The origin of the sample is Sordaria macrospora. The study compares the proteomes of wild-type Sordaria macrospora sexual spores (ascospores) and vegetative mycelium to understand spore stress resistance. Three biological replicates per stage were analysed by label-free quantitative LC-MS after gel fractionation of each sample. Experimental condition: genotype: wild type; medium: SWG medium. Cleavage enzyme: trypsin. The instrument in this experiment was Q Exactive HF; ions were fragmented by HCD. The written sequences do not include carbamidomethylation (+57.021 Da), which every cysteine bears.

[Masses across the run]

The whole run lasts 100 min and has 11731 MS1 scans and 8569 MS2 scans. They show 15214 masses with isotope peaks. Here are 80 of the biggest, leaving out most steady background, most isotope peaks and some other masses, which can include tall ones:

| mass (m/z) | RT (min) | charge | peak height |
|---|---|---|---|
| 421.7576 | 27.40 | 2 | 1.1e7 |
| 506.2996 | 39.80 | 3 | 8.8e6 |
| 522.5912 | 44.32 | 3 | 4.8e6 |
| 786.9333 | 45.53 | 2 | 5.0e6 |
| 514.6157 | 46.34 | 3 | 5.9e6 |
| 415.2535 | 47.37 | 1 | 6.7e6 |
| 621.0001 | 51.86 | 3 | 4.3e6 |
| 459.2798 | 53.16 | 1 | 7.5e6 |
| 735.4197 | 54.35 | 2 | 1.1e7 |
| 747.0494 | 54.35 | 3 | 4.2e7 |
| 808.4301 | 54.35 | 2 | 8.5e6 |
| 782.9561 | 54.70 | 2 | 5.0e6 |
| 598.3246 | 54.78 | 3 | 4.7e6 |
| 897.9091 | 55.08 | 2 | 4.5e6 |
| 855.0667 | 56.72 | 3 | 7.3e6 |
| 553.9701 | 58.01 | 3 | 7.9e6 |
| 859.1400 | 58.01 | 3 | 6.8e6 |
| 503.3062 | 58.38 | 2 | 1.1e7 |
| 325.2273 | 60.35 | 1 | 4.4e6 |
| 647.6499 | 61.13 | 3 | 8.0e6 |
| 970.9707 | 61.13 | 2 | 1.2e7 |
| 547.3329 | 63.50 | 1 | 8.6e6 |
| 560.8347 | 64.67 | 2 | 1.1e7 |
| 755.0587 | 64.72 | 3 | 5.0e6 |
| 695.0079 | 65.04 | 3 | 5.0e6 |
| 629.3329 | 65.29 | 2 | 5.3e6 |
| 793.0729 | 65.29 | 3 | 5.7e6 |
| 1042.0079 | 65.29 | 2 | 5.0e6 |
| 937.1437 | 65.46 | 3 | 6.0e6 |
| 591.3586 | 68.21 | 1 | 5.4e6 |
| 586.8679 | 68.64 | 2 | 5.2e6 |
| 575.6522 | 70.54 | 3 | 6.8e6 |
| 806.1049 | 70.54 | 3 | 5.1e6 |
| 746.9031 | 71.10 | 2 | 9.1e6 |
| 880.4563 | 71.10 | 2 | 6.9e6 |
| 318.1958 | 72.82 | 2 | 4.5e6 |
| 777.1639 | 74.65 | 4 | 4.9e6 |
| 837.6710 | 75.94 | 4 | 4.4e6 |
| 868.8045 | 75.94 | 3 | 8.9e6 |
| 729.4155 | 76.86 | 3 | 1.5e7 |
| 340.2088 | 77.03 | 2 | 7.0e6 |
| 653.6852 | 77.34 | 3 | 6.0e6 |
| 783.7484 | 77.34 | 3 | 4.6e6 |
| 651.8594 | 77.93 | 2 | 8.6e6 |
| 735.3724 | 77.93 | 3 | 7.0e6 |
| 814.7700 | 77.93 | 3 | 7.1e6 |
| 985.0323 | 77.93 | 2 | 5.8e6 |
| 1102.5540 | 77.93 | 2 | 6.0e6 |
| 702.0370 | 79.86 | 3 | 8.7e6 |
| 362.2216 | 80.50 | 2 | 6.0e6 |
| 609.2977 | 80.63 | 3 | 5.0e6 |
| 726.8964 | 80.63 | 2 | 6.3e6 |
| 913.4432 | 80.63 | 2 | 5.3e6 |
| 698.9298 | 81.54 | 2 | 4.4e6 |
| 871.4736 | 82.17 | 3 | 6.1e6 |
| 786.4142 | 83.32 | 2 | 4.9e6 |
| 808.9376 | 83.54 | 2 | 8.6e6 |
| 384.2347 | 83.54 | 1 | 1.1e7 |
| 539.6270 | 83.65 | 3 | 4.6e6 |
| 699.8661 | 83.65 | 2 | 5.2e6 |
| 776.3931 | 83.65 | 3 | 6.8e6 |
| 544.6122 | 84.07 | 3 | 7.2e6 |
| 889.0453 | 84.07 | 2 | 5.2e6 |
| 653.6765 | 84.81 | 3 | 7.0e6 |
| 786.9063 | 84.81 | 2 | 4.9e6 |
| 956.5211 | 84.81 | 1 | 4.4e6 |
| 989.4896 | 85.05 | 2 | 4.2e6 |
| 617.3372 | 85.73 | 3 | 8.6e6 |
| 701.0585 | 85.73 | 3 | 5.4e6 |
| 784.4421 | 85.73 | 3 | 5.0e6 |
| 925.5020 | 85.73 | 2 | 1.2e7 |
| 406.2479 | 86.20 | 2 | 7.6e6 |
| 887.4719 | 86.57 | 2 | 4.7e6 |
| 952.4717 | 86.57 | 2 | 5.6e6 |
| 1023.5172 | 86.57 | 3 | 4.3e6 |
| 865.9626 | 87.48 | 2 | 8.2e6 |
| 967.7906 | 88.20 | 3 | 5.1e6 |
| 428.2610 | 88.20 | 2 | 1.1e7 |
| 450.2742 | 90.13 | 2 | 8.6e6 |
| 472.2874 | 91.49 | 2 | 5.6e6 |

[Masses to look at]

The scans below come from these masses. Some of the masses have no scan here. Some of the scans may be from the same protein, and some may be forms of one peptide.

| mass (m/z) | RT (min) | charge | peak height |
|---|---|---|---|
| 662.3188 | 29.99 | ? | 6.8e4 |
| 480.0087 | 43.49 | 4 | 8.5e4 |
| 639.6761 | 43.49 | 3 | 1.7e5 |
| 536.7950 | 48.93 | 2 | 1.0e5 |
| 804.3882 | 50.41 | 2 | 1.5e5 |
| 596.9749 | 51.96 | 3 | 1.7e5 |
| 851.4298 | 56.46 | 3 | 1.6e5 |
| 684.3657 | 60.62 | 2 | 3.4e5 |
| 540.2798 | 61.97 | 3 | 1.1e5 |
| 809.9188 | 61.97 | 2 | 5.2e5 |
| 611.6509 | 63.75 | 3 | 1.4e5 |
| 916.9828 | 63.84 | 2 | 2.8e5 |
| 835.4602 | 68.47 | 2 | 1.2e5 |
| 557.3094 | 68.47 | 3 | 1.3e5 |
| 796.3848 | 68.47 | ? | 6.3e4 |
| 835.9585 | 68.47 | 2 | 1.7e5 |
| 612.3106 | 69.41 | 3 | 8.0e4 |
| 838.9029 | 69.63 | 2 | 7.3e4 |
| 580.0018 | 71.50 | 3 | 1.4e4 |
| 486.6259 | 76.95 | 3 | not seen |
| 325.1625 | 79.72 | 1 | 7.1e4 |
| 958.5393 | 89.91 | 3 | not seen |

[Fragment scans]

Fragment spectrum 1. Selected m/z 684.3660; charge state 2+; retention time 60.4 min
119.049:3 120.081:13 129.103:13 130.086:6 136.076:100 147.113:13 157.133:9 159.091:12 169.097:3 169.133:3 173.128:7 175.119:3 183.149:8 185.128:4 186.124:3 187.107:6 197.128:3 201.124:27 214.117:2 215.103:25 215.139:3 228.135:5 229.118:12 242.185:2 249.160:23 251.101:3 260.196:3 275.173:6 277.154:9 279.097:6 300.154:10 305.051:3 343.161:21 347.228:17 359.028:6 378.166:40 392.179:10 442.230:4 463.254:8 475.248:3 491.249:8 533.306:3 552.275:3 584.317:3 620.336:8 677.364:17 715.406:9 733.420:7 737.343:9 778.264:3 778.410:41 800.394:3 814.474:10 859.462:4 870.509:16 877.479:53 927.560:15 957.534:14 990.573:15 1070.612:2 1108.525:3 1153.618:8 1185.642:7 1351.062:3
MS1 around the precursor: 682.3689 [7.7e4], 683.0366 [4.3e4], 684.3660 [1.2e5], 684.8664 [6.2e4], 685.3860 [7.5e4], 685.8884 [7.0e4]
Plausible peptides:
1. VDYIVTGSWSLK | confident
From: phosphoserine transaminase (SMACR_04494, A0A8S9A163)
Assignments: 129.103 y1-H2O, 130.086 y1-NH3, 136.076 imm(Y), 147.113 y1, 159.091 imm(W), 173.128 int(VT-CO), 187.107 a2, 201.124 int(VT), 215.103 b2, 242.185 y2-H2O, 249.160 int(YI-CO), 251.101 int(DY-CO), 260.196 y2, 277.154 int(YI), 279.097 int(DY), 347.228 y3, 378.166 b3, 392.179 int(DYI), 463.254 a4, 491.249 b4, 533.306 y4, 620.336 y5, 677.364 y6, 778.410 y7, 859.462 y8-H2O, 877.479 y8, 990.573 y9, 1108.525 b10, 1153.618 y10

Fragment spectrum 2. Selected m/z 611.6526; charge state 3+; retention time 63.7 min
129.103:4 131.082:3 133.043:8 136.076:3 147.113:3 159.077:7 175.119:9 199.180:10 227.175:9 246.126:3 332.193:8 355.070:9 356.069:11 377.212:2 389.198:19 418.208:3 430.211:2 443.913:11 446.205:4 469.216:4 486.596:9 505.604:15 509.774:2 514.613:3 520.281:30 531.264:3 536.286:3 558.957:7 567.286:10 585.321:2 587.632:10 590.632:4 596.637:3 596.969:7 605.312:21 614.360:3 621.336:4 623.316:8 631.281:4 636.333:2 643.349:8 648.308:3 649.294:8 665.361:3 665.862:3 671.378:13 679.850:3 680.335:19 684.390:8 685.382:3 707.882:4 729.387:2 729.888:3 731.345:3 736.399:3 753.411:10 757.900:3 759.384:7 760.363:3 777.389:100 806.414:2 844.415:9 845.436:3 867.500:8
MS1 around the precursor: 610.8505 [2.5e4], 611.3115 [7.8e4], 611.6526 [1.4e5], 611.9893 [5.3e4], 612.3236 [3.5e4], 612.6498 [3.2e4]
Plausible peptides:
1. LLEATGVCLVPGSGFGQK | confident
From: Glutamate pyruvate transaminase (SMACR_06144, A0A8S8ZJI5)
Assignments: 129.103 y1-H2O, 131.082 int(TG-CO), 133.043 imm(C(cam)), 147.113 y1, 159.077 int(TG), 199.180 a2, 227.175 b2, 332.193 y3, 389.198 y8++, 430.211 int(GVCL), 446.205 int(PGSGF), 536.286 y5, 585.321 b6, 605.312 y6-H2O, 623.316 y6, 680.335 y7, 684.390 b7, 759.384 y8-H2O, 760.363 y8-NH3, 777.389 y8, 844.415 b8

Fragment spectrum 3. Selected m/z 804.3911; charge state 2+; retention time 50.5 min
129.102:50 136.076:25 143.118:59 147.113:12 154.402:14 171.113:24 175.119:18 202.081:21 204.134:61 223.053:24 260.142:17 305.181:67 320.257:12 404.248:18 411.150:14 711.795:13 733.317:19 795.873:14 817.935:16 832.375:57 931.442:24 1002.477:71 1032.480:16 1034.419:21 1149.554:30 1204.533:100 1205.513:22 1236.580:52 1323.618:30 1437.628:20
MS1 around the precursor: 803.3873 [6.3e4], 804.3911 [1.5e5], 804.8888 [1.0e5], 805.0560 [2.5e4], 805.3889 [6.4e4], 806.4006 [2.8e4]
Plausible peptides:
1. GINSSFAVYQDVTGK with a sodium ion in place of a proton (+21.982 Da) (unlocalised) | fairly confident
From: Ketol-acid reductoisomerase, mitochondrial (SMACR_03111, A0A8S8ZUD5)
Assignments: 129.102 y1-H2O, 136.076 imm(Y), 143.118 a2, 147.113 y1, 171.113 b2, 202.081 int(NS), 204.134 y2, 305.181 y3, 404.248 y4, 795.873 precursor-NH3++, 832.375 y7, 931.442 y8, 1002.477 y9, 1149.554 y10, 1204.533 b11, 1236.580 y11, 1323.618 y12

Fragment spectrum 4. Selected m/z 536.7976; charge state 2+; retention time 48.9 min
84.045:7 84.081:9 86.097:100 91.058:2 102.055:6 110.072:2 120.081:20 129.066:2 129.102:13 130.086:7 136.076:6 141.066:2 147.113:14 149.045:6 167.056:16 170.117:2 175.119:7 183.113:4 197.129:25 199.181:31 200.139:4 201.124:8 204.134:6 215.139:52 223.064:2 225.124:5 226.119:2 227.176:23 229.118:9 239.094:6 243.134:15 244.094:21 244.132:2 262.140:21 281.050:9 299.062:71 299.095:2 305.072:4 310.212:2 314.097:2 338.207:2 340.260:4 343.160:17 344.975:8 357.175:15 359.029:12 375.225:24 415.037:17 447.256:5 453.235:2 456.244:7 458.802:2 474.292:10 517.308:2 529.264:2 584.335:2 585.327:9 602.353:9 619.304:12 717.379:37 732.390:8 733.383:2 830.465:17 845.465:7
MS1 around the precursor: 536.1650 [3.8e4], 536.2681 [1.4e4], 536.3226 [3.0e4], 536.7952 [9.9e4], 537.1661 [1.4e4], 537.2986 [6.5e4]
Plausible peptides:
1. ELIDQVLDK | confident
From: Tubulin alpha chain (SMACR_08161, A0A8S8ZBB6)
Assignments: 84.045 imm(E-H2O), 84.081 imm(K-NH3), 86.097 imm(L/I), 102.055 a1, 129.102 y1-H2O, 130.086 y1-NH3, 147.113 y1, 199.181 int(LI-CO), 201.124 int(ID-CO), 215.139 a2, 225.124 b2-H2O, 227.176 int(LI), 229.118 int(ID), 243.134 b2, 244.094 int(DQ), 244.132 y2-H2O, 262.140 y2, 338.207 b3-H2O, 343.160 int(DQV), 357.175 int(IDQ), 375.225 y3, 453.235 b4-H2O, 456.244 int(IDQV), 474.292 y4, 584.335 y5-H2O, 585.327 y5-NH3, 602.353 y5, 717.379 y6, 830.465 y7

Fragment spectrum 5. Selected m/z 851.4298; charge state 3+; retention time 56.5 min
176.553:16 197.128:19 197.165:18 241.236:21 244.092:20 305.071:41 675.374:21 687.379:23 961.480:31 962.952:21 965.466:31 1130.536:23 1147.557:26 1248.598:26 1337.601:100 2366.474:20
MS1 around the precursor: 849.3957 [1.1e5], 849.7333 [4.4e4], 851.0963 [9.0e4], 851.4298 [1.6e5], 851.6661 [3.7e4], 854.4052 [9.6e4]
Plausible peptides: no reliable match

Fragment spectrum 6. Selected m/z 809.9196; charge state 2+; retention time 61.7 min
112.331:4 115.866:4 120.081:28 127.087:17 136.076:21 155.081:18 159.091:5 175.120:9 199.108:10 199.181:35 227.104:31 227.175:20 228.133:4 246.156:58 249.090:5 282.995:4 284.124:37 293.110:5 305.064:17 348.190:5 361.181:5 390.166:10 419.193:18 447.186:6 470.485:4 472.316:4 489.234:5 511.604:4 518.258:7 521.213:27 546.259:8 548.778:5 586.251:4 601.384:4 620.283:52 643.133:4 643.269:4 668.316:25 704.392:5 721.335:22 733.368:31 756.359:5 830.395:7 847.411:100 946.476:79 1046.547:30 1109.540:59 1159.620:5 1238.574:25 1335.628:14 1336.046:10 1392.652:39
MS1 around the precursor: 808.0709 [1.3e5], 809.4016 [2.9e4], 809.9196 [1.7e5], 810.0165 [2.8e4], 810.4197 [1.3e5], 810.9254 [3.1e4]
Plausible peptides:
1. LLGPEYVNLVCDAR | confident
From: phosphoserine transaminase (SMACR_04494, A0A8S9A163)
Assignments: 127.087 int(GP-CO), 136.076 imm(Y), 155.081 int(GP), 175.120 y1, 199.108 int(PE-CO), 199.181 a2, 227.104 int(PE), 227.175 b2, 228.133 int(NL), 246.156 y2, 284.124 int(GPE), 361.181 y3, 390.166 int(PEY), 447.186 int(GPEY), 489.234 int(PEYV), 521.213 y4, 546.259 y9-H2O++, 620.283 y5, 668.316 y11++, 733.368 y6, 830.395 y7-NH3, 847.411 y7, 946.476 y8, 1109.540 y9, 1238.574 y10, 1335.628 y11, 1392.652 y12

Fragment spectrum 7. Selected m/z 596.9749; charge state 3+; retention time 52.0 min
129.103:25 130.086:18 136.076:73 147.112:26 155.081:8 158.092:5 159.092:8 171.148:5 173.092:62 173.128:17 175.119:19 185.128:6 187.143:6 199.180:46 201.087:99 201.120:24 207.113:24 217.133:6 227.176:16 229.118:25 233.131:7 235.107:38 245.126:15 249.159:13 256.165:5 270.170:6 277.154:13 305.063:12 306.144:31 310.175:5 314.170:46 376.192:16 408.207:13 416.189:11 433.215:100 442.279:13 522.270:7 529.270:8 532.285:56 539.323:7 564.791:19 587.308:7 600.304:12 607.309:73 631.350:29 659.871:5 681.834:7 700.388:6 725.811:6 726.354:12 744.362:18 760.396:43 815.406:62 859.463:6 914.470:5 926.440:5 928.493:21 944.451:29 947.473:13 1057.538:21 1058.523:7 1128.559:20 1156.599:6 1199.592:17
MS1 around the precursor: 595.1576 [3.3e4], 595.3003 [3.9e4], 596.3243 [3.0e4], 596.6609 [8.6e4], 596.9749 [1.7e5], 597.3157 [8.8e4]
Plausible peptides:
1. AELIYAALEAHPEAYK | confident
From: phosphoserine transaminase (SMACR_04494, A0A8S9A163)
Assignments: 129.103 y1-H2O, 130.086 y1-NH3, 136.076 imm(Y), 147.112 y1, 173.092 a2, 185.128 int(AL), 199.180 int(LI-CO), 201.087 b2, 207.113 int(YA-CO), 227.176 int(LI), 235.107 int(YA), 249.159 int(IY-CO), 256.165 int(AAL), 277.154 int(IY), 306.144 int(YAA), 310.175 y2, 314.170 b3, 408.207 y7++, 529.270 y9++, 564.791 y10++, 600.304 y11++, 607.309 y5, 681.834 y12++, 726.354 y6-H2O, 744.362 y6, 815.406 y7, 926.440 y8-H2O, 944.451 y8, 1057.538 y9, 1128.559 y10, 1199.592 y11
Apparently also in the isolation window: LTKEDIDIVEVVGGGSR (3+, m/z 596.32): 175.119 y1, 376.192 y4, 433.215 y5, 532.285 y6, 631.350 y7, 700.388 b6, 760.396 y8, 859.463 y9, 928.493 b8

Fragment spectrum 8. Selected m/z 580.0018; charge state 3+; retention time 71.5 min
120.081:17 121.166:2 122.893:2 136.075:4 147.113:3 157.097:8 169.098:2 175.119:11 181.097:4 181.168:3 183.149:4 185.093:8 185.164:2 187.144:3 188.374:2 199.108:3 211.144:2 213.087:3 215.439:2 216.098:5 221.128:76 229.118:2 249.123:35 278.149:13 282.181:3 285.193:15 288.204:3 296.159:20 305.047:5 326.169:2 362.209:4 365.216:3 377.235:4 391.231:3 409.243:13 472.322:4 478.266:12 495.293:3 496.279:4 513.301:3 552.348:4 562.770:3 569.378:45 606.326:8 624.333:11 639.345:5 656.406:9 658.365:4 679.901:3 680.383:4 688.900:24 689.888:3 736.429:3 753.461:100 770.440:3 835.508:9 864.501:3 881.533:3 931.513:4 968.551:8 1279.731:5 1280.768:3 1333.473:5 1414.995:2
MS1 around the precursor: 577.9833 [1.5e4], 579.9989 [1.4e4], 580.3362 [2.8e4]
Plausible peptides:
1. TFLPPTLSQPSPALLR | confident
From: phosphoserine transaminase (SMACR_04494, A0A8S9A163)
Assignments: 120.081 imm(F), 157.097 int(PS-CO), 169.098 int(PA), 175.119 y1, 181.097 int(PT-H2O), 183.149 int(LP-CO), 185.093 int(PS), 199.108 int(PT), 211.144 int(LP), 216.098 int(SQ), 221.128 a2, 249.123 b2, 278.149 int(PPT-H2O), 282.181 int(PAL), 285.193 y5++, 288.204 y2, 296.159 int(PPT), 362.209 b3, 377.235 y7++, 409.243 int(LPPT), 472.322 y4, 496.279 int(PPTLS), 552.348 y5-NH3, 569.378 y5, 624.333 int(PPTLSQ), 639.345 b6-H2O, 656.406 y6, 679.901 y13-H2O++, 680.383 y13-NH3++, 688.900 y13++, 736.429 y7-NH3, 753.461 y7, 770.440 b7, 864.501 y8-NH3, 881.533 y8, 968.551 y9, 1279.731 y12

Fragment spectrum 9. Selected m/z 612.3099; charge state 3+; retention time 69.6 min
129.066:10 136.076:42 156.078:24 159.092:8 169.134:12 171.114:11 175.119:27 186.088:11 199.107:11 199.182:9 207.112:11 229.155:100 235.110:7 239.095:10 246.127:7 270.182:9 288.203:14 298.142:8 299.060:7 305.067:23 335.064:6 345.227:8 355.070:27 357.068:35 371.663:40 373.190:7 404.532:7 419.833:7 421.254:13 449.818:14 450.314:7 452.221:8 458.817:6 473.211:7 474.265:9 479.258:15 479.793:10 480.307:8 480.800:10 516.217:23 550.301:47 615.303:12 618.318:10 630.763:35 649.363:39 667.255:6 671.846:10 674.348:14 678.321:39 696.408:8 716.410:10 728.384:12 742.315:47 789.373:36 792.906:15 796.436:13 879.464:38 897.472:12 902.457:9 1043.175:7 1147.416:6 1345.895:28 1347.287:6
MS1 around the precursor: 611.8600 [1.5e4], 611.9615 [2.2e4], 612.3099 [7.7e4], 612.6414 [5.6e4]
Plausible peptides:
1. DLLHAVFTPVPEAM[+15.9949]AAH | confident
From: V-type proton ATPase subunit G (SMACR_08677, A0A8S8ZHG3)
Assignments: 156.078 y1, 371.663 y7++, 421.254 int(LHAV), 452.221 y5-CH4SO, 479.258 b4, 516.217 y5, 550.301 b5, 649.363 b6, 678.321 y7-CH4SO, 742.315 y7, 796.436 b7, 879.464 b8-H2O, 897.472 b8

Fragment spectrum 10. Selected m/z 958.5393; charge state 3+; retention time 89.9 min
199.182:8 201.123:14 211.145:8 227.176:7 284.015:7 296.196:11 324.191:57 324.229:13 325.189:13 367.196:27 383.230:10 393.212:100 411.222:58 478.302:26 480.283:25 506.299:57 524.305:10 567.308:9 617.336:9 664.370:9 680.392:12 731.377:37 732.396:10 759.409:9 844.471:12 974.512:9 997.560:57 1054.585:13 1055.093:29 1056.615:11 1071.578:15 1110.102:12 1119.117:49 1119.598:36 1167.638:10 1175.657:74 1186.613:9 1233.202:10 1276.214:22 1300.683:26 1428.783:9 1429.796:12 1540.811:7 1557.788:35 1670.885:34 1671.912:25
Plausible peptides:
1. [-17.0265]-QVLSILENPLLLEKEDVLINHLGYK | confident
From: Glutamate pyruvate transaminase (SMACR_06144, A0A8S8ZJI5)
Assignments: 199.182 int(IL-CO), 201.123 int(LS), 211.145 int(PL), 227.176 int(IL), 296.196 a3, 324.191 b3, 324.229 int(PLL), 367.196 y3, 383.230 a4, 393.212 b4-H2O, 411.222 b4, 480.283 y4, 506.299 b5-H2O, 524.305 b5, 617.336 y5, 731.377 y6, 844.471 y7, 997.560 y17++, 1054.585 y18++, 1055.093 y18++ 13C, 1056.615 y9, 1110.102 y19-H2O++, 1119.117 y19++, 1175.657 y20++, 1300.683 y11, 1428.783 y12, 1429.796 y12 13C, 1540.811 y13-NH3, 1670.885 y14

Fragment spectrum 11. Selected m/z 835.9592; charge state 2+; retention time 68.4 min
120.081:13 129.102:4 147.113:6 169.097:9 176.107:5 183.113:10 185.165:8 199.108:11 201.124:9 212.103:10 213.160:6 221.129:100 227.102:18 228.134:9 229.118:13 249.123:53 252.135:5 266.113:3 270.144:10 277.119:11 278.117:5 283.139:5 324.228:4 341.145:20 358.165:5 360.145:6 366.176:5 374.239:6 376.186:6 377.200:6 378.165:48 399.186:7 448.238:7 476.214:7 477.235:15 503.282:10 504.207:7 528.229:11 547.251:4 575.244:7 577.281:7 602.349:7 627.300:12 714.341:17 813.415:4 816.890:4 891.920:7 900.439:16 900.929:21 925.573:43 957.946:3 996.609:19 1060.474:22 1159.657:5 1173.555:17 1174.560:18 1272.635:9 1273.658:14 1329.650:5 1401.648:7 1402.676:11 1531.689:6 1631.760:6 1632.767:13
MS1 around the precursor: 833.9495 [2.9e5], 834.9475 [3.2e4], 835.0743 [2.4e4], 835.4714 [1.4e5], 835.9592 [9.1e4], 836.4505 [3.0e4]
Plausible peptides:
1. GLPENYAPLLVENIK with an M+1 precursor | leaning
2. GLPEN[+0.9840]YAPLLVENIK | doubtful
The extra dalton could be deamidation or an isotope peak.
From: Probable electron transfer flavoprotein subunit alpha (SMACR_01843, A0A8S9A3W1)
Assignments, taking the likeliest candidate: 129.102 y1-H2O, 147.113 y1, 374.239 y3, 503.282 y4, 602.349 y5, 925.573 y8, 996.609 y9

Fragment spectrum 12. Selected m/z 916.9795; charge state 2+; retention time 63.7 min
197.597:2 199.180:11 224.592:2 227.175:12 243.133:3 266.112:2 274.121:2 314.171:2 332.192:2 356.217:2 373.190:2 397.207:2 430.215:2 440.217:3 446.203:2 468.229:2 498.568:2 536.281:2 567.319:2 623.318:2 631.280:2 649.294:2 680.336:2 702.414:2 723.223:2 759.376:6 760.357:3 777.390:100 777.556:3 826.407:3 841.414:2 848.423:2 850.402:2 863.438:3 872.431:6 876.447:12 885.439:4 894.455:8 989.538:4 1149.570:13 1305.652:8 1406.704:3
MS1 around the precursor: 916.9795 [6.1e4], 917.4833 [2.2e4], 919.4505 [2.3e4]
The same neutral mass as scan 2, in a different charge state and at about the same time. Recurring here: scan 2's b2, y3, y5, y6, y7 and y8.
Plausible peptides:
1. LLEATGVCLVPGSGFGQK | confident
From: Glutamate pyruvate transaminase (SMACR_06144, A0A8S8ZJI5)
Assignments: 199.180 a2, 227.175 b2, 243.133 int(LE), 274.121 int(CL), 314.171 int(LEA), 332.192 y3, 356.217 b3, 373.190 int(VCL), 430.215 y9-NH3++, 446.203 int(PGSGF), 536.281 y5, 567.319 b6-H2O, 623.318 y6, 680.336 y7, 759.376 y8-H2O, 760.357 y8-NH3, 777.390 y8, 826.407 b8-H2O, 876.447 y9, 989.538 y10, 1149.570 y11, 1305.652 y13, 1406.704 y14

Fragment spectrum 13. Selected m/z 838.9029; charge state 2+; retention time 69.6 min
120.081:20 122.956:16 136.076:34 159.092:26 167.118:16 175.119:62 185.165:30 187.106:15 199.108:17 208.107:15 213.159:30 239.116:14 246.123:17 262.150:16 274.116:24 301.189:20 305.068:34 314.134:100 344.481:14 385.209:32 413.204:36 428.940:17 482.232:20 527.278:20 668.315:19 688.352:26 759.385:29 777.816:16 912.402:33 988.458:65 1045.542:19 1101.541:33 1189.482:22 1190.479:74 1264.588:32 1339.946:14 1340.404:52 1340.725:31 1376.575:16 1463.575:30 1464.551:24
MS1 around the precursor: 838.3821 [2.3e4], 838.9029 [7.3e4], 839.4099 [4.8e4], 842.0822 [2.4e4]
Plausible peptides: unidentified

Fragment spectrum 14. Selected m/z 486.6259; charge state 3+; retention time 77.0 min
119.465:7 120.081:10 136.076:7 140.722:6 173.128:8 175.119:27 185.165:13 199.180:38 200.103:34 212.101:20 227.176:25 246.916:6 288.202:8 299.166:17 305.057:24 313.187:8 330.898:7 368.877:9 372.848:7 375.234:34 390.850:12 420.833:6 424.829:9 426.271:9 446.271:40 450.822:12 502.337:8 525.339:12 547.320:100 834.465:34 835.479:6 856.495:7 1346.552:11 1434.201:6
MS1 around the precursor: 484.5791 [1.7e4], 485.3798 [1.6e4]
Plausible peptides:
1. LIAQVVSSITASLR | confident
From: Tubulin alpha chain (SMACR_08161, A0A8S8ZBB6)
Assignments: 175.119 y1, 199.180 a2, 200.103 int(AQ), 227.176 b2, 288.202 y2, 313.187 int(IAQ), 375.234 y3, 426.271 b4, 446.271 y4, 525.339 b5, 547.320 y5, 834.465 y8

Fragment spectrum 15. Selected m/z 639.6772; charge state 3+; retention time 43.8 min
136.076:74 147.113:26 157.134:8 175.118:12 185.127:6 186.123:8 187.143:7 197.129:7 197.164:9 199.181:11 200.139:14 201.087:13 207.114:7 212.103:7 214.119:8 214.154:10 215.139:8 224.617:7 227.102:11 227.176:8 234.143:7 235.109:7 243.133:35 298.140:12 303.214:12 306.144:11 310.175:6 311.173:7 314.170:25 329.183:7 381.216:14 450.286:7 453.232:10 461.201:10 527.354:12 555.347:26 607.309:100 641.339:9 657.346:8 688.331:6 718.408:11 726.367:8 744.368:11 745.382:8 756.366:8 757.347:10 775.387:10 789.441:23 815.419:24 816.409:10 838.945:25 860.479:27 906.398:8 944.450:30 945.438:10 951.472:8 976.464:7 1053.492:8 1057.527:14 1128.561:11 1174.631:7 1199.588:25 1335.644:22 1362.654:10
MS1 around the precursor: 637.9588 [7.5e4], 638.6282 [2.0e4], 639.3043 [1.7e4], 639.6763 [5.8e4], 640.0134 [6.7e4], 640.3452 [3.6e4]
Against scan 7, this peptide measures about 128.11 Da heavier. Recurring here: that scan's y2, y5, y6, y7, y8, y9, y10 and y11.
Plausible peptides:
1. KAELIYAALEAHPEAYK | confident
From: phosphoserine transaminase (SMACR_04494, A0A8S9A163)
Assignments: 136.076 imm(Y), 147.113 y1, 157.134 int(AL-CO), 185.127 int(AL), 199.181 int(LI-CO), 200.139 b2, 201.087 int(AE), 207.114 int(YA-CO), 215.139 int(EL-CO), 227.102 int(PE), 227.176 int(LI), 235.109 int(YA), 243.133 int(EL), 298.140 int(PEA), 306.144 int(YAA), 310.175 y2, 311.173 b3-H2O, 314.170 int(AEL), 329.183 b3, 381.216 y3, 461.201 int(PEAY), 527.354 a5, 555.347 b5, 607.309 y5, 718.408 b6, 726.367 y6-H2O, 744.368 y6, 789.441 b7, 815.419 y7, 860.479 b8, 944.450 y8, 1057.527 y9, 1128.561 y10, 1199.588 y11, 1362.654 y12

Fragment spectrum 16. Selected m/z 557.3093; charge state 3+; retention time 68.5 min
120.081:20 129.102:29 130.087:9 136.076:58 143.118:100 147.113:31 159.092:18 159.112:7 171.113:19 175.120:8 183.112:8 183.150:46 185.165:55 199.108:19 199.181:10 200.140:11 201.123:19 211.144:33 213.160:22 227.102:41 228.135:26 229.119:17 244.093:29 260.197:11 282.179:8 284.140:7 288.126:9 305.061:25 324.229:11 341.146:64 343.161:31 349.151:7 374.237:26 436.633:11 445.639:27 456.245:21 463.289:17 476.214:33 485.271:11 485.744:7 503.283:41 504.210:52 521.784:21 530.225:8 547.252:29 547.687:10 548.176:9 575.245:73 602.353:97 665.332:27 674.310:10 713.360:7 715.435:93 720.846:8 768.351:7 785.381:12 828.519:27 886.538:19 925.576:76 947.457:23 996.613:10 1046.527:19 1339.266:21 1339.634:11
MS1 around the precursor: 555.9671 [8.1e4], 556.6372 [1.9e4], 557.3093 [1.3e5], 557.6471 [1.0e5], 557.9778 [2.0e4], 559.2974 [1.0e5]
Plausible peptides:
1. GLPENYAPLLVENIK | confident
From: Probable electron transfer flavoprotein subunit alpha (SMACR_01843, A0A8S9A3W1)
Assignments: 129.102 y1-H2O, 130.087 y1-NH3, 136.076 imm(Y), 143.118 a2, 147.113 y1, 171.113 b2, 260.197 y2, 282.179 int(APL), 324.229 int(PLL), 341.146 int(PEN), 343.161 int(VEN), 349.151 int(NYA), 374.237 y3, 456.245 int(LVEN), 463.289 y8++, 485.271 y4-H2O, 503.283 y4, 504.210 int(PENY), 575.245 int(PENYA), 602.353 y5, 674.310 b6, 715.435 y6, 828.519 y7, 925.576 y8, 996.613 y9

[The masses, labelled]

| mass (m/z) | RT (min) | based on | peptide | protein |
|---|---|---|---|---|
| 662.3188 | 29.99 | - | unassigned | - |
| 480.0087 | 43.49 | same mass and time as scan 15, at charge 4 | KAELIYAALEAHPEAYK | phosphoserine transaminase (A0A8S9A163) |
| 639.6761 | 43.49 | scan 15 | KAELIYAALEAHPEAYK | phosphoserine transaminase (A0A8S9A163) |
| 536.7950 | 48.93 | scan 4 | ELIDQVLDK | Tubulin alpha chain (A0A8S8ZBB6) |
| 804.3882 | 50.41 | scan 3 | GINSSFAVYQDVTGK + a sodium ion in place of a proton (+21.982 Da) (site open) | Ketol-acid reductoisomerase, mitochondrial (A0A8S8ZUD5) |
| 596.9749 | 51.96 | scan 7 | AELIYAALEAHPEAYK | phosphoserine transaminase (A0A8S9A163) |
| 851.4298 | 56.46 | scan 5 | unassigned | - |
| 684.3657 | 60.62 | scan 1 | VDYIVTGSWSLK | phosphoserine transaminase (A0A8S9A163) |
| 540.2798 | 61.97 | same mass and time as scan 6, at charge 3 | LLGPEYVNLVCDAR | phosphoserine transaminase (A0A8S9A163) |
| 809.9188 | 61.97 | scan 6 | LLGPEYVNLVCDAR | phosphoserine transaminase (A0A8S9A163) |
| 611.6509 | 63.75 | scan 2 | LLEATGVCLVPGSGFGQK | Glutamate pyruvate transaminase (A0A8S8ZJI5) |
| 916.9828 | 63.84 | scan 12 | LLEATGVCLVPGSGFGQK | Glutamate pyruvate transaminase (A0A8S8ZJI5) |
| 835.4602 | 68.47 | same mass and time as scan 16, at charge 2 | GLPENYAPLLVENIK | Probable electron transfer flavoprotein subunit alpha (A0A8S9A3W1) |
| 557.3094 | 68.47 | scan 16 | GLPENYAPLLVENIK | Probable electron transfer flavoprotein subunit alpha (A0A8S9A3W1) |
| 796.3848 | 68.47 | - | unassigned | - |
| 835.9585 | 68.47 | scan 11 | GLPENYAPLLVENIK with an M+1 precursor (uncertain) | Probable electron transfer flavoprotein subunit alpha (A0A8S9A3W1) |
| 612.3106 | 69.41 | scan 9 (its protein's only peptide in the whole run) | DLLHAVFTPVPEAM[+15.9949]AAH | V-type proton ATPase subunit G (A0A8S8ZHG3) (rests on one peptide) |
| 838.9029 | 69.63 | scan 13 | unassigned | - |
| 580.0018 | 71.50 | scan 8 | TFLPPTLSQPSPALLR | phosphoserine transaminase (A0A8S9A163) |
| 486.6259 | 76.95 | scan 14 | LIAQVVSSITASLR | Tubulin alpha chain (A0A8S8ZBB6) |
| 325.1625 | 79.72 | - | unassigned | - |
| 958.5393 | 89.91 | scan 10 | [-17.0265]-QVLSILENPLLLEKEDVLINHLGYK | Glutamate pyruvate transaminase (A0A8S8ZJI5) |

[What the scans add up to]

- Scans 1, 6, 7, 8 and 15: 5 peptides of phosphoserine transaminase (SMACR_04494, A0A8S9A163). These scans cover residues 131-142, 150-163, 264-279 and 338-354 of its 431 residues.
- Scans 2, 10 and 12: 2 peptides of Glutamate pyruvate transaminase (SMACR_06144, A0A8S8ZJI5). These scans cover residues 73-97 and 436-453 of its 486 residues.
- Scans 4 and 14: 2 peptides of Tubulin alpha chain (SMACR_08161, A0A8S8ZBB6). These scans cover residues 22-30 and 139-152 of its 358 residues.